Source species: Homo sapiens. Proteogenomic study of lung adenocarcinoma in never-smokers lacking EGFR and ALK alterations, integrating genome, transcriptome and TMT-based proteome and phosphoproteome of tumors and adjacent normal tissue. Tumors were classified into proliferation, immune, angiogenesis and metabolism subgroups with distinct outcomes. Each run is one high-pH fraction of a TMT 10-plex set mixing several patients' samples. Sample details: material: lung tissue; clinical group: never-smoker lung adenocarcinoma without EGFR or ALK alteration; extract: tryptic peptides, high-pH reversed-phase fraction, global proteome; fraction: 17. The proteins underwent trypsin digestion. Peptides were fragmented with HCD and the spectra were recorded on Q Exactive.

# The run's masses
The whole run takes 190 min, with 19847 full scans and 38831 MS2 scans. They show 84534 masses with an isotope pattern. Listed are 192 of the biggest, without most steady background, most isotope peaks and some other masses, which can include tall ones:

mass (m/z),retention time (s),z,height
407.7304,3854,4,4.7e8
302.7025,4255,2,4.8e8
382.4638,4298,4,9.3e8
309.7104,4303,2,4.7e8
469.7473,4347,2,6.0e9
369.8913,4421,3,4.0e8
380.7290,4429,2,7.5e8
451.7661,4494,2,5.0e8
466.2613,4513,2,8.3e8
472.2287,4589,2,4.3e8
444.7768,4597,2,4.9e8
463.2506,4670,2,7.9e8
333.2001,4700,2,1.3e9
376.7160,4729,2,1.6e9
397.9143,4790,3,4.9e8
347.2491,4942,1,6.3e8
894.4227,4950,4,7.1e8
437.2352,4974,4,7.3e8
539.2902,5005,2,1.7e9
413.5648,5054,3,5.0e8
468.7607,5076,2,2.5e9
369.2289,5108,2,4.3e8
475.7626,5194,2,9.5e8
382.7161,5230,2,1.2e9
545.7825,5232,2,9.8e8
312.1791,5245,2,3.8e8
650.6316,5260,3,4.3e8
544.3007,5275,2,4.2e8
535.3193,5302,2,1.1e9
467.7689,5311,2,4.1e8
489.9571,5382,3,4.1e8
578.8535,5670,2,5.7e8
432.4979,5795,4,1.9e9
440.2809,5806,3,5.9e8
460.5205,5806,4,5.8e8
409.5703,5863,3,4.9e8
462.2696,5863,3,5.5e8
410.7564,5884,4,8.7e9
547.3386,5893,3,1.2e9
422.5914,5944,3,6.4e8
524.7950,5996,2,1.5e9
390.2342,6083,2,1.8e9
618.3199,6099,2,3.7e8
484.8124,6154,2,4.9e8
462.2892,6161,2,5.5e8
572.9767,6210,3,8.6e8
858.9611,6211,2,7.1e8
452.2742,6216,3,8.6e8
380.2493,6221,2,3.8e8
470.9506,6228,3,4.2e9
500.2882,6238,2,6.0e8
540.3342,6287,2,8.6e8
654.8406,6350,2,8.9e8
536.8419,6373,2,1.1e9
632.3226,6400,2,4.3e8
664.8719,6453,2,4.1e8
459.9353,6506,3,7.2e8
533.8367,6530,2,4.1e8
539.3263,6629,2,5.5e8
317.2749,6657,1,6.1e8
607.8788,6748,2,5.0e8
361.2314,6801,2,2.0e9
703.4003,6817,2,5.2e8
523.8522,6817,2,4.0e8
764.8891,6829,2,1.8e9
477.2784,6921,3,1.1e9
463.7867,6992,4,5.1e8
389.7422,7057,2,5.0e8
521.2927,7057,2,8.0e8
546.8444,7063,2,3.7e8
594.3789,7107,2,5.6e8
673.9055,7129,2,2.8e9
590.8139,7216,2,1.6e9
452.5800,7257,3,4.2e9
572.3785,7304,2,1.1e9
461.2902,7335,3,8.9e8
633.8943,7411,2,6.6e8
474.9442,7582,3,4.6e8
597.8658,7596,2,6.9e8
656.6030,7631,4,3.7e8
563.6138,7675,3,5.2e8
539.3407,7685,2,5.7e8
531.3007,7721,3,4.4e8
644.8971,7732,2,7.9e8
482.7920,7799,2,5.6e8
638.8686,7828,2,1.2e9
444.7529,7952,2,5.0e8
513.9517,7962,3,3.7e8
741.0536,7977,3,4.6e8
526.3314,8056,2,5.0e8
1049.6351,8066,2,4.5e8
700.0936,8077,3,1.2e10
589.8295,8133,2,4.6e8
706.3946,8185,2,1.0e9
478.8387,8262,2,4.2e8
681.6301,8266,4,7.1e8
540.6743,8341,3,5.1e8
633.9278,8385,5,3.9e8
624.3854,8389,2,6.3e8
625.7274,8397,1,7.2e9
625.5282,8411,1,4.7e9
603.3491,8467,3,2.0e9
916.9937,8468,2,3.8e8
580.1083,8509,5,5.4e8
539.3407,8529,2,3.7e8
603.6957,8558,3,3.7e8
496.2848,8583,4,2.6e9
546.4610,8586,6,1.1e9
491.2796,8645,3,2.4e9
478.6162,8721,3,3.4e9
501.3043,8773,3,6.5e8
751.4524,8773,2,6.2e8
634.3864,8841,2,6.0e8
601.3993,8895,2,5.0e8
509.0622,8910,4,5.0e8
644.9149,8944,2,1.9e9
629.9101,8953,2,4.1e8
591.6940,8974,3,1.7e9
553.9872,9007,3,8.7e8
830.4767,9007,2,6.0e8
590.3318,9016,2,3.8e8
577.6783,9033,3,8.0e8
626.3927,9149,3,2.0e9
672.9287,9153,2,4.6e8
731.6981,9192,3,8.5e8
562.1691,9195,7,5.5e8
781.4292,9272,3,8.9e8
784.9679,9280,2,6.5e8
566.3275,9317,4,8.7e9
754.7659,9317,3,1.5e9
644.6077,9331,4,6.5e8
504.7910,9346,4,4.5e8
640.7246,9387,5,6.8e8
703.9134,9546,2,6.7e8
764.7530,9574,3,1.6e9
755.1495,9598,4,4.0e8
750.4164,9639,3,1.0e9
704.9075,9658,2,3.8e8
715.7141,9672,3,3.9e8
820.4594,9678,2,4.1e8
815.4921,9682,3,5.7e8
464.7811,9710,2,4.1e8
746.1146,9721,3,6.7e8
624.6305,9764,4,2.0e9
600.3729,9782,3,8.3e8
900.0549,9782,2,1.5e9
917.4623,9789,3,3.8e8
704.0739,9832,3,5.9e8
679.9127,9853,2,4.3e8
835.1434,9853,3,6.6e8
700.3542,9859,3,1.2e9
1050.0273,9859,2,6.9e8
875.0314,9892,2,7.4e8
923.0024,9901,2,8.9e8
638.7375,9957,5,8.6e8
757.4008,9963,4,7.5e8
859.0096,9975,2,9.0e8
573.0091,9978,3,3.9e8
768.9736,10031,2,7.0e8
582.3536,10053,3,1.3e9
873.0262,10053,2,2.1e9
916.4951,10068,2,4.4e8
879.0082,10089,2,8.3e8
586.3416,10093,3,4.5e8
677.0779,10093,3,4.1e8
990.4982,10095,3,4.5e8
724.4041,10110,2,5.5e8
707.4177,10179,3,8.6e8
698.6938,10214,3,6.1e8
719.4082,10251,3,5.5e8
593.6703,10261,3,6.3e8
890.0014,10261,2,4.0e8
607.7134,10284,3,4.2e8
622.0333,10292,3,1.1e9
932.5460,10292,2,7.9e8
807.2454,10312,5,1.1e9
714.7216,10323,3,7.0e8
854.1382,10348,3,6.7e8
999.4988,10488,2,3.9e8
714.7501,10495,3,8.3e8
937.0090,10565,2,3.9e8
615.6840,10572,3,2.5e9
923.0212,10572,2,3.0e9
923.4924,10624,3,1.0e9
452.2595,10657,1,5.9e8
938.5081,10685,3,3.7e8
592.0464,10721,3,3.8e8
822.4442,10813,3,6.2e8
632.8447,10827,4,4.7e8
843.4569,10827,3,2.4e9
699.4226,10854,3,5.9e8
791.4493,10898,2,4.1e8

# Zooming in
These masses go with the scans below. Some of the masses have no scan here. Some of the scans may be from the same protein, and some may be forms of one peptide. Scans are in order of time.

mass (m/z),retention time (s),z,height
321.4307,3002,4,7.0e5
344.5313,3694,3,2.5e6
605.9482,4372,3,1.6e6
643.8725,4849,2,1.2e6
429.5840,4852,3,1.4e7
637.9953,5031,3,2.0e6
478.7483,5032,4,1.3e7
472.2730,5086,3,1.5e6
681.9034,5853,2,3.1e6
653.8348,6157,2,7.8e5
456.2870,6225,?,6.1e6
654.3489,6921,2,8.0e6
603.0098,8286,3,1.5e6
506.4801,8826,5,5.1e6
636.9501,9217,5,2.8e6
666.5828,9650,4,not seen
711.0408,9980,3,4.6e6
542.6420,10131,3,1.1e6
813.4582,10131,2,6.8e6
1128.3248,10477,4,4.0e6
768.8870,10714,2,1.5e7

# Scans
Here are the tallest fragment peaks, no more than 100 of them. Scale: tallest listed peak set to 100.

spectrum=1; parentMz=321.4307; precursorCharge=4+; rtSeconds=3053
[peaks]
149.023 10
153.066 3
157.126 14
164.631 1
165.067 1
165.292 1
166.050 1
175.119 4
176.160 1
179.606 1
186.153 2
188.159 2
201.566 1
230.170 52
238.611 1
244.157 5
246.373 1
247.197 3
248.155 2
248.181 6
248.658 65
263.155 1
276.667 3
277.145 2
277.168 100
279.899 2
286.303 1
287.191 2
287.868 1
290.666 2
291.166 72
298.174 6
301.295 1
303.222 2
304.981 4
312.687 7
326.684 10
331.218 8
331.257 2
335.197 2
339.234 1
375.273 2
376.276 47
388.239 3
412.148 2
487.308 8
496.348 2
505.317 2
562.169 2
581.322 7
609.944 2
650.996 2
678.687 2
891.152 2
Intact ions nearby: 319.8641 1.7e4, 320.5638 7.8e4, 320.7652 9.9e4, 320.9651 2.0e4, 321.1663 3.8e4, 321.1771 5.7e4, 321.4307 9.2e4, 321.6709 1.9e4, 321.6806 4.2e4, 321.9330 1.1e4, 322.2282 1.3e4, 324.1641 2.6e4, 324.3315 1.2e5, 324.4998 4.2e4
Peaks accounted for: no ion series assigned
ID: not identified

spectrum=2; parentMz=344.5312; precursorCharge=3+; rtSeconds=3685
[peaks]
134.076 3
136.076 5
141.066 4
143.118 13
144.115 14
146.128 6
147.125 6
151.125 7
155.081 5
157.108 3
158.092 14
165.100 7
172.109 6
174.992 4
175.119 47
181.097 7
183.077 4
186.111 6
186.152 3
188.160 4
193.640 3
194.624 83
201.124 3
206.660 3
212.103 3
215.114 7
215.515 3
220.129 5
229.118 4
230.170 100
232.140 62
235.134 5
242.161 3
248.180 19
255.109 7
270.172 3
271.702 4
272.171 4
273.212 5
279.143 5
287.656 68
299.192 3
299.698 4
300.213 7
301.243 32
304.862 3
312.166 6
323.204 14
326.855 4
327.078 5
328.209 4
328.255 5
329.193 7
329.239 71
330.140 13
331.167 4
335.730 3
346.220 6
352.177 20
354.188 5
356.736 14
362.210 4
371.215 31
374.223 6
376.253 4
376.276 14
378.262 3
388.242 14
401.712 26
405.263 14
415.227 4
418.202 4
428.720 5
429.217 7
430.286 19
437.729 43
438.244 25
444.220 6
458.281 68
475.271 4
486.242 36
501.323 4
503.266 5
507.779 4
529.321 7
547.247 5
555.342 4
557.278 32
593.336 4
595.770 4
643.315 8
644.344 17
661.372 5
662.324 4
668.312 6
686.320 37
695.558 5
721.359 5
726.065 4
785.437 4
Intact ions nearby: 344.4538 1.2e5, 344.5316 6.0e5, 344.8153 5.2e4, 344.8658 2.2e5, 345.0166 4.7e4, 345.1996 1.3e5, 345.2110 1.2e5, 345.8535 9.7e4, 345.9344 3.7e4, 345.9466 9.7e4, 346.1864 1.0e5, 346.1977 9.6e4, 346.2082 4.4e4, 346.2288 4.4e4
Peaks accounted for: 175.119 = y1, 232.140 = y2, 388.242 = y3, 194.624 = y3++, 503.266 = y4, 287.656 = y5++, 352.177 = y6++, 329.239 = b1, 458.281 = b2, 529.321 = b3, 644.344 = b4, 157.108 = y1-H2O, 158.092 = y1-NH3, 215.114 = y2-NH3, 371.215 = y3-NH3, 186.111 = y3-NH3++, 486.242 = y4-NH3, 557.278 = y5-NH3, 279.143 = y5-NH3++, 686.320 = y6-NH3, 301.243 = a1, 430.286 = a2, 501.323 = a3, 230.170 = intact tag
ID: (tmt)-VEADRGR (prob. 99%)

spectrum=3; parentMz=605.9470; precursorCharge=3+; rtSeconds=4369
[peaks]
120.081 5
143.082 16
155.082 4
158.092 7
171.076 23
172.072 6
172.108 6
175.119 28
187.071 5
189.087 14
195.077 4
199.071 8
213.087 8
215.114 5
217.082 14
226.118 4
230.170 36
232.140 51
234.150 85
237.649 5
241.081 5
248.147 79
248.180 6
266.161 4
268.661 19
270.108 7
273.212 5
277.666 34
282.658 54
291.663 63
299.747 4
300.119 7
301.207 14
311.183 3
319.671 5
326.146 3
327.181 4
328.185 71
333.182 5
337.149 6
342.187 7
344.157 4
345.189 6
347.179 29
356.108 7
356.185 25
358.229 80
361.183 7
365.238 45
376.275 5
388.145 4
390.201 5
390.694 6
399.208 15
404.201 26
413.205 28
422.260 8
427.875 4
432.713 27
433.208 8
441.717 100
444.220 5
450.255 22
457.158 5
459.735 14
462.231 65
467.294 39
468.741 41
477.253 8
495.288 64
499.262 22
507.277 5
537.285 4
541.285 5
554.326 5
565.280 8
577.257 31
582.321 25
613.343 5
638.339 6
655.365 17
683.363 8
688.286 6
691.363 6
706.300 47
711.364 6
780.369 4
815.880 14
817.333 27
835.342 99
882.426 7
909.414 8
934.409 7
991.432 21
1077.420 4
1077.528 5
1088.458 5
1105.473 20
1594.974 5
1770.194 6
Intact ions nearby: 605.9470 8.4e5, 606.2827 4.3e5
Peaks accounted for: 175.119 = y1, 232.140 = y2, 361.183 = y3, 462.231 = y4, 577.257 = y5, 706.300 = y6, 835.342 = y7, 934.409 = y8, 991.432 = y9, 1105.473 = y10, 301.207 = b1, 358.229 = b2, 495.288 = b3, 248.147 = b3++, 582.321 = b4, 291.663 = b4++, 711.364 = b5, 356.185 = b5++, 413.205 = b6++, 882.426 = b7, 441.717 = b7++, 158.092 = y1-NH3, 215.114 = y2-NH3, 344.157 = y3-NH3, 444.220 = y4-H2O, 688.286 = y6-H2O, 817.333 = y7-H2O, 1088.458 = y10-NH3, 282.658 = b4-H2O++, 347.179 = b5-H2O++, 404.201 = b6-H2O++, 432.713 = b7-H2O++, 433.208 = b7-NH3++, 273.212 = a1, 467.294 = a3, 554.326 = a4, 683.363 = a5, 172.072 = int. NG, 187.071 = int. EG, 189.087 = int. SE-CO, 199.071 = int. SE-H2O, 217.082 = int. SE, 388.145 = int. SENG, 230.170 = intact tag
ID: (tmt)-AGHSENGVEEDTEGR (prob. 99%)

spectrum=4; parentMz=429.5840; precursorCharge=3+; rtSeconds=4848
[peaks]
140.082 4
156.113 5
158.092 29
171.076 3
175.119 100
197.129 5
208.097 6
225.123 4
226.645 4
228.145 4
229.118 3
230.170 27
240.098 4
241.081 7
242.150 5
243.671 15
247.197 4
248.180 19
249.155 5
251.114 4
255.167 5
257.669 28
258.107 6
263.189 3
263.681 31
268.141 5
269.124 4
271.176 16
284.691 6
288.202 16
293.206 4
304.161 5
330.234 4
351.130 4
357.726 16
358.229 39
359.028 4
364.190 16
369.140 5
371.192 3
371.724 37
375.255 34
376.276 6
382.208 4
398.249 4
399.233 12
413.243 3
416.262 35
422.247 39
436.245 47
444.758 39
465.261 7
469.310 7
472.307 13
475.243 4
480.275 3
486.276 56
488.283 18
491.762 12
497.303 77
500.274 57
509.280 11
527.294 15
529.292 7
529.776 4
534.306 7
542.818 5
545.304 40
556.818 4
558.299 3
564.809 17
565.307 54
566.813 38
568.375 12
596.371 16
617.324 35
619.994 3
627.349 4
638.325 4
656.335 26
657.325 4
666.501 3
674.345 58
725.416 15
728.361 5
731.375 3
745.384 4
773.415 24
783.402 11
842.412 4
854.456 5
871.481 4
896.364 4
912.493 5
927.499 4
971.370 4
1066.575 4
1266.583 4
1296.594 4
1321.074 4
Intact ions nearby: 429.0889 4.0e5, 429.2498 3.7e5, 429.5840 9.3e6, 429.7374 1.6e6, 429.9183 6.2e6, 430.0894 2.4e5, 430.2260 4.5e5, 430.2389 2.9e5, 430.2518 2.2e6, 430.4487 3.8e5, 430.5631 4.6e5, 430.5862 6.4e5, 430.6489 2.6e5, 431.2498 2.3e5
Peaks accounted for: 175.119 = y1, 288.202 = y2, 416.262 = y3, 545.304 = y4, 674.345 = y5, 773.415 = y6, 465.261 = y7++, 358.229 = b1, 257.669 = b2++, 371.724 = b4++, 871.481 = b5, 436.245 = b5++, 500.274 = b6++, 556.818 = b7++, 158.092 = y1-NH3, 271.176 = y2-NH3, 398.249 = y3-H2O, 399.233 = y3-NH3, 527.294 = y4-H2O, 656.335 = y5-H2O, 657.325 = y5-NH3, 912.493 = y7-NH3, 497.303 = b2-NH3, 249.155 = b2-NH3++, 596.371 = b3-NH3, 725.416 = b4-NH3, 854.456 = b5-NH3, 491.762 = b6-NH3++, 330.234 = a1, 229.118 = int. VE, 240.098 = int. EQ-H2O, 242.150 = int. QL, 258.107 = int. EQ, 371.192 = int. EQL, 230.170 = intact tag
ID: (tmt)-QRVEEQLR (prob. 99%)

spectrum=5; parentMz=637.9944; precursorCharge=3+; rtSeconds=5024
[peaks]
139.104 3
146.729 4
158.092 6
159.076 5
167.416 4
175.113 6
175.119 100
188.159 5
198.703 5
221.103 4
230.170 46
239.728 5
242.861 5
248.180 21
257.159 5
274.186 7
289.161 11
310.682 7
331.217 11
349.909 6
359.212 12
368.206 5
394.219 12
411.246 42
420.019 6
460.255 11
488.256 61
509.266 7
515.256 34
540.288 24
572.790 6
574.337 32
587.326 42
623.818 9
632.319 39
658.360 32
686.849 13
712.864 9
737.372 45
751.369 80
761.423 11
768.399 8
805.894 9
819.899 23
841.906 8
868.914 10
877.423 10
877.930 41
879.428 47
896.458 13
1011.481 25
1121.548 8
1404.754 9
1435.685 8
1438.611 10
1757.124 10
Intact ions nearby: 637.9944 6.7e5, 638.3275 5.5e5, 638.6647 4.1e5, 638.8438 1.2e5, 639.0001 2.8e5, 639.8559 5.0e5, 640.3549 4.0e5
Peaks accounted for: 175.119 = y1, 274.186 = y2, 411.246 = y3, 540.288 = y4, 768.399 = y6, 896.458 = y7, 1011.481 = y8, 712.864 = y12++, 359.212 = b1, 488.256 = b2, 587.326 = b3, 658.360 = b4, 572.790 = b8++, 686.849 = b10++, 751.369 = b11++, 819.899 = b12++, 158.092 = y1-NH3, 257.159 = y2-NH3, 394.219 = y3-NH3, 879.428 = y7-NH3, 331.217 = a1, 460.255 = a2, 632.319 = precursor-NH3+++, 159.076 = int. AS, 230.170 = intact tag
ID: (tmt)-EEVASRDQEVEHVR (prob. 99%)

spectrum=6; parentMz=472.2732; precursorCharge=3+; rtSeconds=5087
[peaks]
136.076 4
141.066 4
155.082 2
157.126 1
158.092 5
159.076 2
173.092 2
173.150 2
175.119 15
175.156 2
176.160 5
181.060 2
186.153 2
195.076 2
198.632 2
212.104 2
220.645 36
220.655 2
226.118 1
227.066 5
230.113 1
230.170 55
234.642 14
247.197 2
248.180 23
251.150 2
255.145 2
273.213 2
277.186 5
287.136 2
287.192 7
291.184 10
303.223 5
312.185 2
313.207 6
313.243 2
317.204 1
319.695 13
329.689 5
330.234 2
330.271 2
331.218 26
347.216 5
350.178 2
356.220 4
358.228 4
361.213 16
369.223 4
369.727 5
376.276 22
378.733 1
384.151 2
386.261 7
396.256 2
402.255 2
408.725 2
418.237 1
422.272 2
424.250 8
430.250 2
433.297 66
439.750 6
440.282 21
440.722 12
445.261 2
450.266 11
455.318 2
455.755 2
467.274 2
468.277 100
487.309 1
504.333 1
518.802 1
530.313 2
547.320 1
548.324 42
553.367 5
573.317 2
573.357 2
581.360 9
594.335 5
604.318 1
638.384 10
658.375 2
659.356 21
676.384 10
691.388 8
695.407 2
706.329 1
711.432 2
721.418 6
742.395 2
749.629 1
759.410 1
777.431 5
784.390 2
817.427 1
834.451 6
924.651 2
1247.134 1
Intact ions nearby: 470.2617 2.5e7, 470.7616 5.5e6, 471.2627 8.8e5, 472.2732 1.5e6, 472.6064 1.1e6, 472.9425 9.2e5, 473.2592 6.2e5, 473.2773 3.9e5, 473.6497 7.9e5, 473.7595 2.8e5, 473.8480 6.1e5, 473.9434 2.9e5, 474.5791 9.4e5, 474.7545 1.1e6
Peaks accounted for: 376.276 = y1, 433.297 = y2, 548.324 = y3, 676.384 = y4, 777.431 = y5, 834.451 = y6, 331.218 = b1, 468.277 = b2, 234.642 = b2++, 581.360 = b3, 291.184 = b3++, 638.384 = b4, 319.695 = b4++, 530.313 = y3-H2O, 658.375 = y4-H2O, 659.356 = y4-NH3, 329.689 = y4-H2O++, 817.427 = y6-NH3, 408.725 = y6-H2O++, 450.266 = b2-H2O, 721.418 = b5-H2O, 361.213 = b5-H2O++, 303.223 = a1, 440.282 = a2, 553.367 = a3, 141.066 = int. GT-H2O, 159.076 = int. GT, 212.104 = int. TQ-H2O, 230.113 = int. TQ, 251.150 = int. HL, 287.136 = int. GTQ, 230.170 = intact tag
ID: (tmt)-THLGTQDGK(tmt) (prob. 99%)

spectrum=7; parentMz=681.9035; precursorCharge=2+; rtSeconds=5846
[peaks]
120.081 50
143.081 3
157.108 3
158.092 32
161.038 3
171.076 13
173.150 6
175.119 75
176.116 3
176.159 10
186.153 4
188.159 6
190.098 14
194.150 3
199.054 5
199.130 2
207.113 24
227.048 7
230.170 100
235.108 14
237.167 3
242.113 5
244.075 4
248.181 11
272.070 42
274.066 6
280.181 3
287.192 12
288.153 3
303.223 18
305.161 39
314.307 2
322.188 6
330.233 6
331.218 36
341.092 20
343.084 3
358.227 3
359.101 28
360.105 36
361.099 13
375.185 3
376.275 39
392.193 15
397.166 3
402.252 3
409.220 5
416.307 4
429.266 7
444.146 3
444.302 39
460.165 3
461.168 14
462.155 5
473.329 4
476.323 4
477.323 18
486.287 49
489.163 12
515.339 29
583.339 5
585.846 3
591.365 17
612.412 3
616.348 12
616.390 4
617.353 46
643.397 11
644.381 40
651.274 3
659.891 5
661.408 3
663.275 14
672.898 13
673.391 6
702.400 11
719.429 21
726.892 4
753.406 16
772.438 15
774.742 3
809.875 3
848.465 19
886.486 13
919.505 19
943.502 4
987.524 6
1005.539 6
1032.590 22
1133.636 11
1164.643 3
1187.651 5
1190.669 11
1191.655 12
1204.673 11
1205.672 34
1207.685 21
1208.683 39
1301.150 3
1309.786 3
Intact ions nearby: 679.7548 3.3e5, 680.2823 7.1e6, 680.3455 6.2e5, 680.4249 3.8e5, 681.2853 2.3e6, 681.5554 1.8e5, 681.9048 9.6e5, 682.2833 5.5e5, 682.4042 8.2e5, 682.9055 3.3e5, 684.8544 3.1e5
Peaks accounted for: 376.275 = y1, 477.323 = y2, 591.365 = y3, 719.429 = y4, 848.465 = y5, 919.505 = y6, 1032.590 = y7, 331.218 = b1, 444.302 = b2, 515.339 = b3, 644.381 = b4, 772.438 = b5, 886.486 = b6, 987.524 = b7, 702.400 = y4-NH3, 303.223 = a1, 416.307 = a2, 616.390 = a4, 672.898 = precursor-H2O++, 673.391 = precursor-NH3++, 230.170 = intact tag
ID: (tmt)-TLAEQNTK(tmt) (prob. 99%)

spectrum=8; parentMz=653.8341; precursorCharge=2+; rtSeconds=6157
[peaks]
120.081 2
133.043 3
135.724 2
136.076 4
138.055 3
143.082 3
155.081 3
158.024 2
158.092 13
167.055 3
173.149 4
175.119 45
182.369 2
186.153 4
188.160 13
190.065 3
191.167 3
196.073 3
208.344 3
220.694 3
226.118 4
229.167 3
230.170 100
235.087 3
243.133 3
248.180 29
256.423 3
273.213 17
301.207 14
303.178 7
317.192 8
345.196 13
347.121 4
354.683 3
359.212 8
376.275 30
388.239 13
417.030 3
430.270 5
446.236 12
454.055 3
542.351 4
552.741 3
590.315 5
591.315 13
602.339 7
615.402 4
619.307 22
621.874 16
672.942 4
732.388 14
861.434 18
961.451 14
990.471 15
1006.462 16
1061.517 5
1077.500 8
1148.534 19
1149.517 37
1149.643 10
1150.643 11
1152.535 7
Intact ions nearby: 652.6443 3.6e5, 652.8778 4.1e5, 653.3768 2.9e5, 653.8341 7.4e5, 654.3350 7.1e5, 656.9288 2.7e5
Peaks accounted for: 175.119 = y1, 317.192 = y3, 446.236 = y4, 1006.462 = y9, 301.207 = b1, 388.239 = b2, 619.307 = b4, 732.388 = b5, 861.434 = b6, 990.471 = b7, 1061.517 = b8, 158.092 = y1-NH3, 273.213 = a1, 591.315 = a4, 133.043 = immonium C(cam), 230.170 = intact tag
ID: (tmt)-ASAC(cam)LEEAAR (prob. 99%)

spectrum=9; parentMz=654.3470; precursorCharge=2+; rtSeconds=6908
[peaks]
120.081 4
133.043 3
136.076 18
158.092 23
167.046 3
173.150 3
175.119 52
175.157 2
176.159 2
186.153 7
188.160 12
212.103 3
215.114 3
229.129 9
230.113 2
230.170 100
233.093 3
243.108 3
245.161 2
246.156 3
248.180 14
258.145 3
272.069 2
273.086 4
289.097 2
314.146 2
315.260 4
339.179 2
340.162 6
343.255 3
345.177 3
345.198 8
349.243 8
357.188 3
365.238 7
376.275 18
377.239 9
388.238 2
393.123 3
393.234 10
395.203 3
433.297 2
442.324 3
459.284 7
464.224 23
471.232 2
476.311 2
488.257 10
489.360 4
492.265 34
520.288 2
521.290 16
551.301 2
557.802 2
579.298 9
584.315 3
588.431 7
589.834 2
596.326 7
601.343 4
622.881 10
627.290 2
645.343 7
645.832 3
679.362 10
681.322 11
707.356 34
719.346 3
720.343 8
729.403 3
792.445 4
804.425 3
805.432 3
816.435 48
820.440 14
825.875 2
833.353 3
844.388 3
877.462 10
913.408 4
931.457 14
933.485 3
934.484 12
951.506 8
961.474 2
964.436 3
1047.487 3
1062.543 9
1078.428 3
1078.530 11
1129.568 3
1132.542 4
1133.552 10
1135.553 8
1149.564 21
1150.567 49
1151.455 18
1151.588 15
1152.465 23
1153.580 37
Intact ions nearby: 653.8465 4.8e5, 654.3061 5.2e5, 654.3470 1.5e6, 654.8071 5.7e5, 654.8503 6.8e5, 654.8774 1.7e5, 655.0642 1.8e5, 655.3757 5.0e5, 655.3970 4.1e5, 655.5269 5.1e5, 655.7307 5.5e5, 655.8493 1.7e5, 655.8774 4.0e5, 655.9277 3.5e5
Peaks accounted for: 175.119 = y1, 246.156 = y2, 488.257 = y5, 601.343 = y6, 729.403 = y7, 816.435 = y8, 931.457 = y9, 377.239 = b1, 492.265 = b2, 579.298 = b3, 707.356 = b4, 820.440 = b5, 877.462 = b6, 934.484 = b7, 1062.543 = b8, 158.092 = y1-NH3, 229.129 = y2-NH3, 357.188 = y3-NH3, 471.232 = y5-NH3, 584.315 = y6-NH3, 349.243 = a1, 551.301 = a3, 679.362 = a4, 792.445 = a5, 645.343 = precursor-H2O++, 645.832 = precursor-NH3++, 243.108 = int. GGQ, 314.146 = int. GGQA, 120.081 = immonium F, 230.170 = intact tag
ID: (tmt)-FDSQLGGQAR (prob. 99%)

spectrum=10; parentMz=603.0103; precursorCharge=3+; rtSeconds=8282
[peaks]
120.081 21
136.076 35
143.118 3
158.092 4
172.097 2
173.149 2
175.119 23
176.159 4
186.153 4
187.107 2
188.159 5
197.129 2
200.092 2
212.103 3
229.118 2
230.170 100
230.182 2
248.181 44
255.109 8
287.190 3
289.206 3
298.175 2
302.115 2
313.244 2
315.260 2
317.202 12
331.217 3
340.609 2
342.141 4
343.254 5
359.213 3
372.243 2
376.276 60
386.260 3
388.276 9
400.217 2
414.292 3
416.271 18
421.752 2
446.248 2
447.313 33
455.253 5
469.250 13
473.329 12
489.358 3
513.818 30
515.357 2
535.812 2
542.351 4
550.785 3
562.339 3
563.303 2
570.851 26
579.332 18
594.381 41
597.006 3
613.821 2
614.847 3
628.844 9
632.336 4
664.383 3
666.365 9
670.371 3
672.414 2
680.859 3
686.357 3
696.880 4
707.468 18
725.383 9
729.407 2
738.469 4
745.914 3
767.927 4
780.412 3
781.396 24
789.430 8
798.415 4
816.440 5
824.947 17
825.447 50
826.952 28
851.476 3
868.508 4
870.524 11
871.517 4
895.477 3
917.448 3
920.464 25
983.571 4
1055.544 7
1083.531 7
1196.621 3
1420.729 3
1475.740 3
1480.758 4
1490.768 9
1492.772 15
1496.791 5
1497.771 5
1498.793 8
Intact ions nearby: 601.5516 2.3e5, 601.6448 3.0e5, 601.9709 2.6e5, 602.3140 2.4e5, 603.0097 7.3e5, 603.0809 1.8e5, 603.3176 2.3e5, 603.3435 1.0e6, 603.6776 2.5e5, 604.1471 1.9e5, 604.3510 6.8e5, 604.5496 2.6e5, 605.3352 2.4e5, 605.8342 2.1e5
Peaks accounted for: 376.276 = y1, 447.313 = y2, 594.381 = y3, 707.468 = y4, 870.524 = y5, 513.818 = y6++, 614.847 = y8++, 745.914 = y10++, 317.202 = b1, 416.271 = b2, 579.332 = b3, 666.365 = b4, 781.396 = b5, 469.250 = b6++, 550.785 = b7++, 680.859 = b9++, 920.464 = b6-NH3, 1083.531 = b7-NH3, 1196.621 = b8-NH3, 289.206 = a1, 388.276 = a2, 597.006 = precursor-H2O+++, 120.081 = immonium F, 136.076 = immonium Y, 230.170 = intact tag
ID: (tmt)-SVYSDRYIFAK(tmt) (prob. 99%)

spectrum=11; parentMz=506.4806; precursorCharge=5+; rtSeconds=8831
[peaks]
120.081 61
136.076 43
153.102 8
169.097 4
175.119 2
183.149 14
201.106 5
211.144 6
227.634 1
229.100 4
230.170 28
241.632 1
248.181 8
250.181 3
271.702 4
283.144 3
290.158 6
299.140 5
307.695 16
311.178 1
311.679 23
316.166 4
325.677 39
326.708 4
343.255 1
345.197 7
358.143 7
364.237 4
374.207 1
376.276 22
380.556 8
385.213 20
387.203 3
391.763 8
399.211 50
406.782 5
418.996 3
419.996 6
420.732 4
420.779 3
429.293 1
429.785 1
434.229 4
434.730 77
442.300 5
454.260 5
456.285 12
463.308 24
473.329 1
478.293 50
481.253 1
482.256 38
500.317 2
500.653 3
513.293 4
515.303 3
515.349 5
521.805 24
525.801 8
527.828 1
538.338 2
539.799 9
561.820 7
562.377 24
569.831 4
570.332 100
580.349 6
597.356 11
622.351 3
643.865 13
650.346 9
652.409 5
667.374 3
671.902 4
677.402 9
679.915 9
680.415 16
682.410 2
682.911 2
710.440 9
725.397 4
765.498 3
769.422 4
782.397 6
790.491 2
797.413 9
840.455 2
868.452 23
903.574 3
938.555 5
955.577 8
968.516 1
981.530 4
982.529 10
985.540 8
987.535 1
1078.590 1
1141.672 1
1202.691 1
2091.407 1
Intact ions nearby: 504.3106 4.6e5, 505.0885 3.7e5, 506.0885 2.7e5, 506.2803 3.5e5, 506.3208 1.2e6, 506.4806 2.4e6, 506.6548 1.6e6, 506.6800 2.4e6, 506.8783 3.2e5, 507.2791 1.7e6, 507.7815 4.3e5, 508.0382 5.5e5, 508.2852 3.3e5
Peaks accounted for: 376.276 = y1, 391.763 = y4++, 456.285 = y5++, 521.805 = y6++, 570.332 = y7++, 380.556 = y7+++, 643.865 = y8++, 725.397 = y9++, 345.197 = b1, 482.256 = b2, 241.632 = b2++, 290.158 = b3++, 650.346 = b4, 325.677 = b4++, 797.413 = b5, 399.211 = b5++, 868.452 = b6, 434.730 = b6++, 1078.590 = b8, 539.799 = b8++, 515.349 = y2-NH3, 652.409 = y3-NH3, 326.708 = y3-NH3++, 765.498 = y4-NH3, 513.293 = y6-NH3++, 561.820 = y7-NH3++, 454.260 = a2, 622.351 = a4, 769.422 = a5, 840.455 = a6, 169.097 = int. PA, 183.149 = int. PL-CO, 201.106 = int. PM-CO, 211.144 = int. PL, 229.100 = int. PM, 316.166 = int. PAF, 358.143 = int. PME, 374.207 = int. PLY, 387.203 = int. PAFA, 120.081 = immonium F, 136.076 = immonium Y, 230.170 = intact tag
ID: (tmt)-DHPAFAPLYFPMELHRK(tmt) at M+1 (prob. 99%)

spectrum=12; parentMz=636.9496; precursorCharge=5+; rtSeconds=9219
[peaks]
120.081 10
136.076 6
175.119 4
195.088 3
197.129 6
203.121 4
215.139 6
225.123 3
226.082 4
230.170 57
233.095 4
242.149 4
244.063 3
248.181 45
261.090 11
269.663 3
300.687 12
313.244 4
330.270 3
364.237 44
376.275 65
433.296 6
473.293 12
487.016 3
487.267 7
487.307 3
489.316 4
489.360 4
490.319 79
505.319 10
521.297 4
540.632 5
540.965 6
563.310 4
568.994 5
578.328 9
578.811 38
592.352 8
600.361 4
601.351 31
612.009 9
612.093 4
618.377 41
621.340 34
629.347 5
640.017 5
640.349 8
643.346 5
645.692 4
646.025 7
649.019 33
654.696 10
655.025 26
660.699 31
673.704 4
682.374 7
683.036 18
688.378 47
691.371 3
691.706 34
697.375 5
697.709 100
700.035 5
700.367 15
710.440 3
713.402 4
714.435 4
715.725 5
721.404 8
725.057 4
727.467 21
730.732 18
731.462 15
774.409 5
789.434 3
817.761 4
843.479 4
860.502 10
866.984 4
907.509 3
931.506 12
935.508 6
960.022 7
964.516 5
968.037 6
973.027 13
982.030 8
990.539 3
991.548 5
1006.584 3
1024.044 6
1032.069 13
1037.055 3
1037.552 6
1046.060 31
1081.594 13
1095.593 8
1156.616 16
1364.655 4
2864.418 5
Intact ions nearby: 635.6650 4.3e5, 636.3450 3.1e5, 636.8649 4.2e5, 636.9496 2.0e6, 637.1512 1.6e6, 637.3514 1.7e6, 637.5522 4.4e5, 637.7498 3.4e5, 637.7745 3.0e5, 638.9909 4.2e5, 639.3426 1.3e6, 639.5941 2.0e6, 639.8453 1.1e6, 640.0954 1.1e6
Peaks accounted for: 376.275 = y1, 490.319 = y2, 618.377 = y3, 731.462 = y4, 860.502 = y5, 991.548 = y6, 727.467 = b4, 364.237 = b4++, 521.297 = b7++, 1156.616 = b8, 578.811 = b8++, 713.402 = b10++, 540.632 = b12+++, 866.984 = b13++, 578.328 = b13+++, 931.506 = b14++, 621.340 = b14+++, 982.030 = b15++, 655.025 = b15+++, 1046.060 = b16++, 697.709 = b16+++, 1095.593 = b17++, 730.732 = b17+++, 774.409 = b18+++, 473.293 = y2-NH3, 601.351 = y3-NH3, 714.435 = y4-NH3, 843.479 = y5-NH3, 487.267 = y6-H2O++, 710.440 = b4-NH3, 973.027 = b15-H2O++, 1037.055 = b16-H2O++, 1037.552 = b16-NH3++, 195.088 = int. HG, 233.095 = int. ME-CO, 242.149 = int. LQ, 261.090 = int. ME, 230.170 = intact tag, 540.965 = b12+++ iso1
ID: (tmt)-RLLDQGEDLRHGLETQVMELQNK(tmt) (prob. 99%)

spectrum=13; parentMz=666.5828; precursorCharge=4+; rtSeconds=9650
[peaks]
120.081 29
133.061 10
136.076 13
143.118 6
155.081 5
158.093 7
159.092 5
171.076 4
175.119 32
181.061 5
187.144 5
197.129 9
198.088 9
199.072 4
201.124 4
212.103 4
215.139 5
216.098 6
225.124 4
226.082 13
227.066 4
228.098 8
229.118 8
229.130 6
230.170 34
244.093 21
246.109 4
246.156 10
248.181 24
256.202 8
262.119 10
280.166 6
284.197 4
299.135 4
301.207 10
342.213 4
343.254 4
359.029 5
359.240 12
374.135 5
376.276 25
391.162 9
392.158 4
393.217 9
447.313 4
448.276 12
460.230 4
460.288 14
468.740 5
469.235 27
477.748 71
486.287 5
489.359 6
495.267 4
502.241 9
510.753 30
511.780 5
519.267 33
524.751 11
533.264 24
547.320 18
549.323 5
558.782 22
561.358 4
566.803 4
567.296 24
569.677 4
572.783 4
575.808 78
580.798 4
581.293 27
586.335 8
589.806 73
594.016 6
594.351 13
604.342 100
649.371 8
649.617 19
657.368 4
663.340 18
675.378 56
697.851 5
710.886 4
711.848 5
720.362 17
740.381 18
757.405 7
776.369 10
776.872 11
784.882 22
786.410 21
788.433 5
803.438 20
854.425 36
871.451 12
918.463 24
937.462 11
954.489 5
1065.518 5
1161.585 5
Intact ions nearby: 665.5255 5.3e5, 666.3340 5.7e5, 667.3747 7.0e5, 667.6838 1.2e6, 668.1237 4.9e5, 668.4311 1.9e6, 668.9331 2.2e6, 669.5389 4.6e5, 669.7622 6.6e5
Peaks accounted for: 175.119 = y1, 246.156 = y2, 359.240 = y3, 460.288 = y4, 547.320 = y5, 604.342 = y6, 675.378 = y7, 803.438 = y8, 918.463 = y9, 580.798 = y11++, 301.207 = b1, 448.276 = b2, 740.381 = b4, 854.425 = b5, 158.093 = y1-NH3, 229.130 = y2-NH3, 342.213 = y3-NH3, 586.335 = y6-H2O, 657.368 = y7-H2O, 786.410 = y8-NH3, 393.217 = y8-H2O++, 937.462 = b6-CH4SO, 1065.518 = b7-CH4SO, 549.323 = a3, 198.088 = int. AGS-H2O, 216.098 = int. AGS, 228.098 = int. GST-H2O, 246.109 = int. GST, 391.162 = int. FNE, 120.081 = immonium F, 136.076 = immonium Y, 230.170 = intact tag
ID: (tmt)-AFEYNM(ox)QIFNELDQAGSTLAR (prob. 99%)

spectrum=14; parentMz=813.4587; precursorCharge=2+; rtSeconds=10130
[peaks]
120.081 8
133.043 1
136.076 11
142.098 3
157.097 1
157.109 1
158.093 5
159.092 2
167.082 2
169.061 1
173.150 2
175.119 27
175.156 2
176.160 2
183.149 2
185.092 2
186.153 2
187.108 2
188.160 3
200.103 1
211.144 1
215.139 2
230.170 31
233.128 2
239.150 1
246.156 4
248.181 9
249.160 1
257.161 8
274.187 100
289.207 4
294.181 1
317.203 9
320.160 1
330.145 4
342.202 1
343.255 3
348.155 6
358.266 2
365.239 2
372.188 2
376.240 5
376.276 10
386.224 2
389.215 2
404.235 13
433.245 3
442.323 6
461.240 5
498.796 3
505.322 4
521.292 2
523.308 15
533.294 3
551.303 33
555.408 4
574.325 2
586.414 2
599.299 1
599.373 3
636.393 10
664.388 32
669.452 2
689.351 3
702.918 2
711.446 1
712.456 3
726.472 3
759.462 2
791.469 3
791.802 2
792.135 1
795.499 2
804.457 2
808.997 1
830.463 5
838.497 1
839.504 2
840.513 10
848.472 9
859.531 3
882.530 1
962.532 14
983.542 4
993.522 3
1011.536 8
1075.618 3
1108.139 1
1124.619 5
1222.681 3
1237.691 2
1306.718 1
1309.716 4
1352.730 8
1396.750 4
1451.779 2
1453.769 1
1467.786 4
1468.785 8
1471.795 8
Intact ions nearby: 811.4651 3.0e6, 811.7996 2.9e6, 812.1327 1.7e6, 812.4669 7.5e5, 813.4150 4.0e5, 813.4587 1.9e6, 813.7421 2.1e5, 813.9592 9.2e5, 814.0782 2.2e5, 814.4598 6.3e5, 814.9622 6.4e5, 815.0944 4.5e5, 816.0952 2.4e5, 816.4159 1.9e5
Peaks accounted for: 175.119 = y1, 274.187 = y2, 389.215 = y3, 433.245 = y7++, 962.532 = y8, 1075.618 = y9, 1222.681 = y10, 1309.716 = y11, 317.203 = b1, 404.235 = b2, 551.303 = b3, 664.388 = b4, 848.472 = b6, 1011.536 = b7, 1124.619 = b8, 1352.730 = b10, 157.109 = y1-H2O, 158.093 = y1-NH3, 257.161 = y2-NH3, 372.188 = y3-NH3, 386.224 = b2-H2O, 533.294 = b3-H2O, 830.463 = b6-H2O, 993.522 = b7-H2O, 289.207 = a1, 376.240 = a2, 523.308 = a3, 636.393 = a4, 983.542 = a7, 804.457 = precursor-H2O++, 157.097 = int. PS-CO, 167.082 = int. PS-H2O, 183.149 = int. LP-CO, 185.092 = int. PS, 211.144 = int. LP, 330.145 = int. PSY-H2O, 342.202 = int. IID, 348.155 = int. PSY, 461.240 = int. LPSY, 574.325 = int. PSYII, 689.351 = int. PSYIID, 120.081 = immonium F, 136.076 = immonium Y, 230.170 = intact tag
ID: (tmt)-SSFLPSYIIDVR (prob. 99%)

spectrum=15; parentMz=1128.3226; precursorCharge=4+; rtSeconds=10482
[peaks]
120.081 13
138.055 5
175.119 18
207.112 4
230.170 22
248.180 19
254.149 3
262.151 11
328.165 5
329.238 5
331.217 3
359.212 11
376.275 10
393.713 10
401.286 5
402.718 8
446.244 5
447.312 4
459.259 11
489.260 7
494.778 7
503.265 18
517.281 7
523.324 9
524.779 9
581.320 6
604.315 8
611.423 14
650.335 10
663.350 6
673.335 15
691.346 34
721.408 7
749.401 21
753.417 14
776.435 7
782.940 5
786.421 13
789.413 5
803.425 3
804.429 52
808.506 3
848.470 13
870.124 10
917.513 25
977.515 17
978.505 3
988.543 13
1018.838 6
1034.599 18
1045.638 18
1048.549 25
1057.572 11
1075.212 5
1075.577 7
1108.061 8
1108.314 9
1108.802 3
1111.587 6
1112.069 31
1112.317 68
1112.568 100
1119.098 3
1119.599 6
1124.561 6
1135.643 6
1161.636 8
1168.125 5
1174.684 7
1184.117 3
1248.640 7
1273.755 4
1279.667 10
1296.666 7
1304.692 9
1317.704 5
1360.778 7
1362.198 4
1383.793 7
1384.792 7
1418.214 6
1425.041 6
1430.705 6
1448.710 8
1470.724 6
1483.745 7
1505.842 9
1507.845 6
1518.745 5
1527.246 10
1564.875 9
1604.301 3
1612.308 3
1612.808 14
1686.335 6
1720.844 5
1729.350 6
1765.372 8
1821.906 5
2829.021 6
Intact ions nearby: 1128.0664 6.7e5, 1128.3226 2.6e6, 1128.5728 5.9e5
Peaks accounted for: 175.119 = y1, 401.286 = y3, 611.423 = y5, 359.212 = b1, 446.244 = b2, 517.281 = b3, 604.315 = b4, 691.346 = b5, 804.429 = b6, 917.513 = b7, 988.543 = b8, 1075.577 = b9, 1279.667 = b11, 1470.724 = b25++, 808.506 = y7-CH4SO, 1034.599 = y9-CH4SO, 1135.643 = y10-CH4SO, 673.335 = b5-H2O, 786.421 = b6-H2O, 1057.572 = b9-H2O, 331.217 = a1, 663.350 = a5, 776.435 = a6, 1112.069 = precursor-CH4SO++++, 120.081 = immonium F, 230.170 = intact tag, 1112.317 = precursor-CH4SO++++ iso1, 1112.568 = precursor-CH4SO++++ iso2
ID: (tmt)-ESASSILASFGLSNEDLEELSRYPDEQLTPENM(ox)PLILR at M+1 (prob. 80%) / (tmt)-ESASSILASFGLSNEDLEELSRYPDEQLTP(ox)ENMPLILR at M+1 (prob. 5%)
Too few site-determining ions to place the modification firmly.

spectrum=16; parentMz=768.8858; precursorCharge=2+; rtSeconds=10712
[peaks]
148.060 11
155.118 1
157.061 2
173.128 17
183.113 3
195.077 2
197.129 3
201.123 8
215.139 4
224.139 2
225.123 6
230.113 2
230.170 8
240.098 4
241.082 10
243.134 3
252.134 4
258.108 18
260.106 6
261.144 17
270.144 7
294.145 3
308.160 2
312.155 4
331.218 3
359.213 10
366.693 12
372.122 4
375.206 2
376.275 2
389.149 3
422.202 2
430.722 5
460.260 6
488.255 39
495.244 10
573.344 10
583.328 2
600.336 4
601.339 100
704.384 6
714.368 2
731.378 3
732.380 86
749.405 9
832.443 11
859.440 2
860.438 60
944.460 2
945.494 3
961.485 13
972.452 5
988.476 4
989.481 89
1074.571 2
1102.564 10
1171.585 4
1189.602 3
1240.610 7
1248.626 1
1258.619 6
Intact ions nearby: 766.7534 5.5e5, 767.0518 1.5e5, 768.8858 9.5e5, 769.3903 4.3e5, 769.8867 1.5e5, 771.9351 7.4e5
Peaks accounted for: 148.060 = y1, 261.144 = y2, 359.213 = b1, 488.255 = b2, 601.339 = b3, 732.380 = b4, 860.438 = b5, 989.481 = b6, 1102.564 = b7, 1189.602 = b8, 243.134 = y2-H2O, 583.328 = b3-H2O, 714.368 = b4-H2O, 972.452 = b6-NH3, 1171.585 = b8-H2O, 1258.619 = b9-H2O, 331.218 = a1, 460.260 = a2, 573.344 = a3, 704.384 = a4, 832.443 = a5, 961.485 = a6, 1074.571 = a7, 173.128 = int. LS-CO, 183.113 = int. LS-H2O, 201.123 = int. LS, 230.113 = int. QE-CO, 240.098 = int. QE-H2O, 258.108 = int. QE, 260.106 = int. MQ, 389.149 = int. MQE, 230.170 = intact tag
ID: (tmt)-EELMQELSSLE (prob. 99%)

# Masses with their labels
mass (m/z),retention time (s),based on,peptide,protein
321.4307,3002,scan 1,unlabelled,-
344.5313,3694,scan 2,(tmt)-VEADRGR,CGN
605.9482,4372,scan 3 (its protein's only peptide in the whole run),(tmt)-AGHSENGVEEDTEGR,OGFR (rests on one peptide)
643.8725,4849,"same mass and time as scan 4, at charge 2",(tmt)-QRVEEQLR,CGN
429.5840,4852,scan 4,(tmt)-QRVEEQLR,CGN
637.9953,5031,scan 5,(tmt)-EEVASRDQEVEHVR,CGN
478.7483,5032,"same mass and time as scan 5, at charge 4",(tmt)-EEVASRDQEVEHVR,CGN
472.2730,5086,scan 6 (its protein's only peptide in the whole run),(tmt)-THLGTQDGK(tmt),MILR1 (rests on one peptide)
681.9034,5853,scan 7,(tmt)-TLAEQNTK(tmt),ZNF638
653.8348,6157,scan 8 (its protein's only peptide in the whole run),(tmt)-ASAC(cam)LEEAAR,CRACR2B (rests on one peptide)
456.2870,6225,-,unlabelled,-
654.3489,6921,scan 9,(tmt)-FDSQLGGQAR,CGN
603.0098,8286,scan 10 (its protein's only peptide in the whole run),(tmt)-SVYSDRYIFAK(tmt),DGUOK (rests on one peptide)
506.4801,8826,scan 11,(tmt)-DHPAFAPLYFPMELHRK(tmt) at M+1,HMOX2
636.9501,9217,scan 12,(tmt)-RLLDQGEDLRHGLETQVMELQNK(tmt),CGN
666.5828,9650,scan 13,(tmt)-AFEYNM(ox)QIFNELDQAGSTLAR,HMOX2
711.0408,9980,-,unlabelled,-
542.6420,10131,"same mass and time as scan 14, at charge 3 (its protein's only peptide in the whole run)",(tmt)-SSFLPSYIIDVR,CPSF1 (rests on one peptide)
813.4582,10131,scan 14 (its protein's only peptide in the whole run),(tmt)-SSFLPSYIIDVR,CPSF1 (rests on one peptide)
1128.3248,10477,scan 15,(tmt)-ESASSILASFGLSNEDLEELSRYPDEQLTPENM(ox)PLILR at M+1 (site uncertain),ZNF638
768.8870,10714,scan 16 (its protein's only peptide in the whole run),(tmt)-EELMQELSSLE,BRCC3 (rests on one peptide)

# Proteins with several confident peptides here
- Scans 2, 4, 5, 9 and 12: 5 peptides of Cingulin (CGN, Q9P2M7). These scans cover residues 185-194, 429-451, 484-491, 506-519 and 671-677 of its 1203 residues.
- Scans 7 and 15: 2 peptides of Zinc finger protein 638 (ZNF638, Q14966). These scans cover residues 138-175 and 1509-1516 of its 1978 residues.
- Scans 11 and 13: 2 peptides of Heme oxygenase 2 (HMOX2, P30519). These scans cover residues 90-106 and 226-246 of its 316 residues.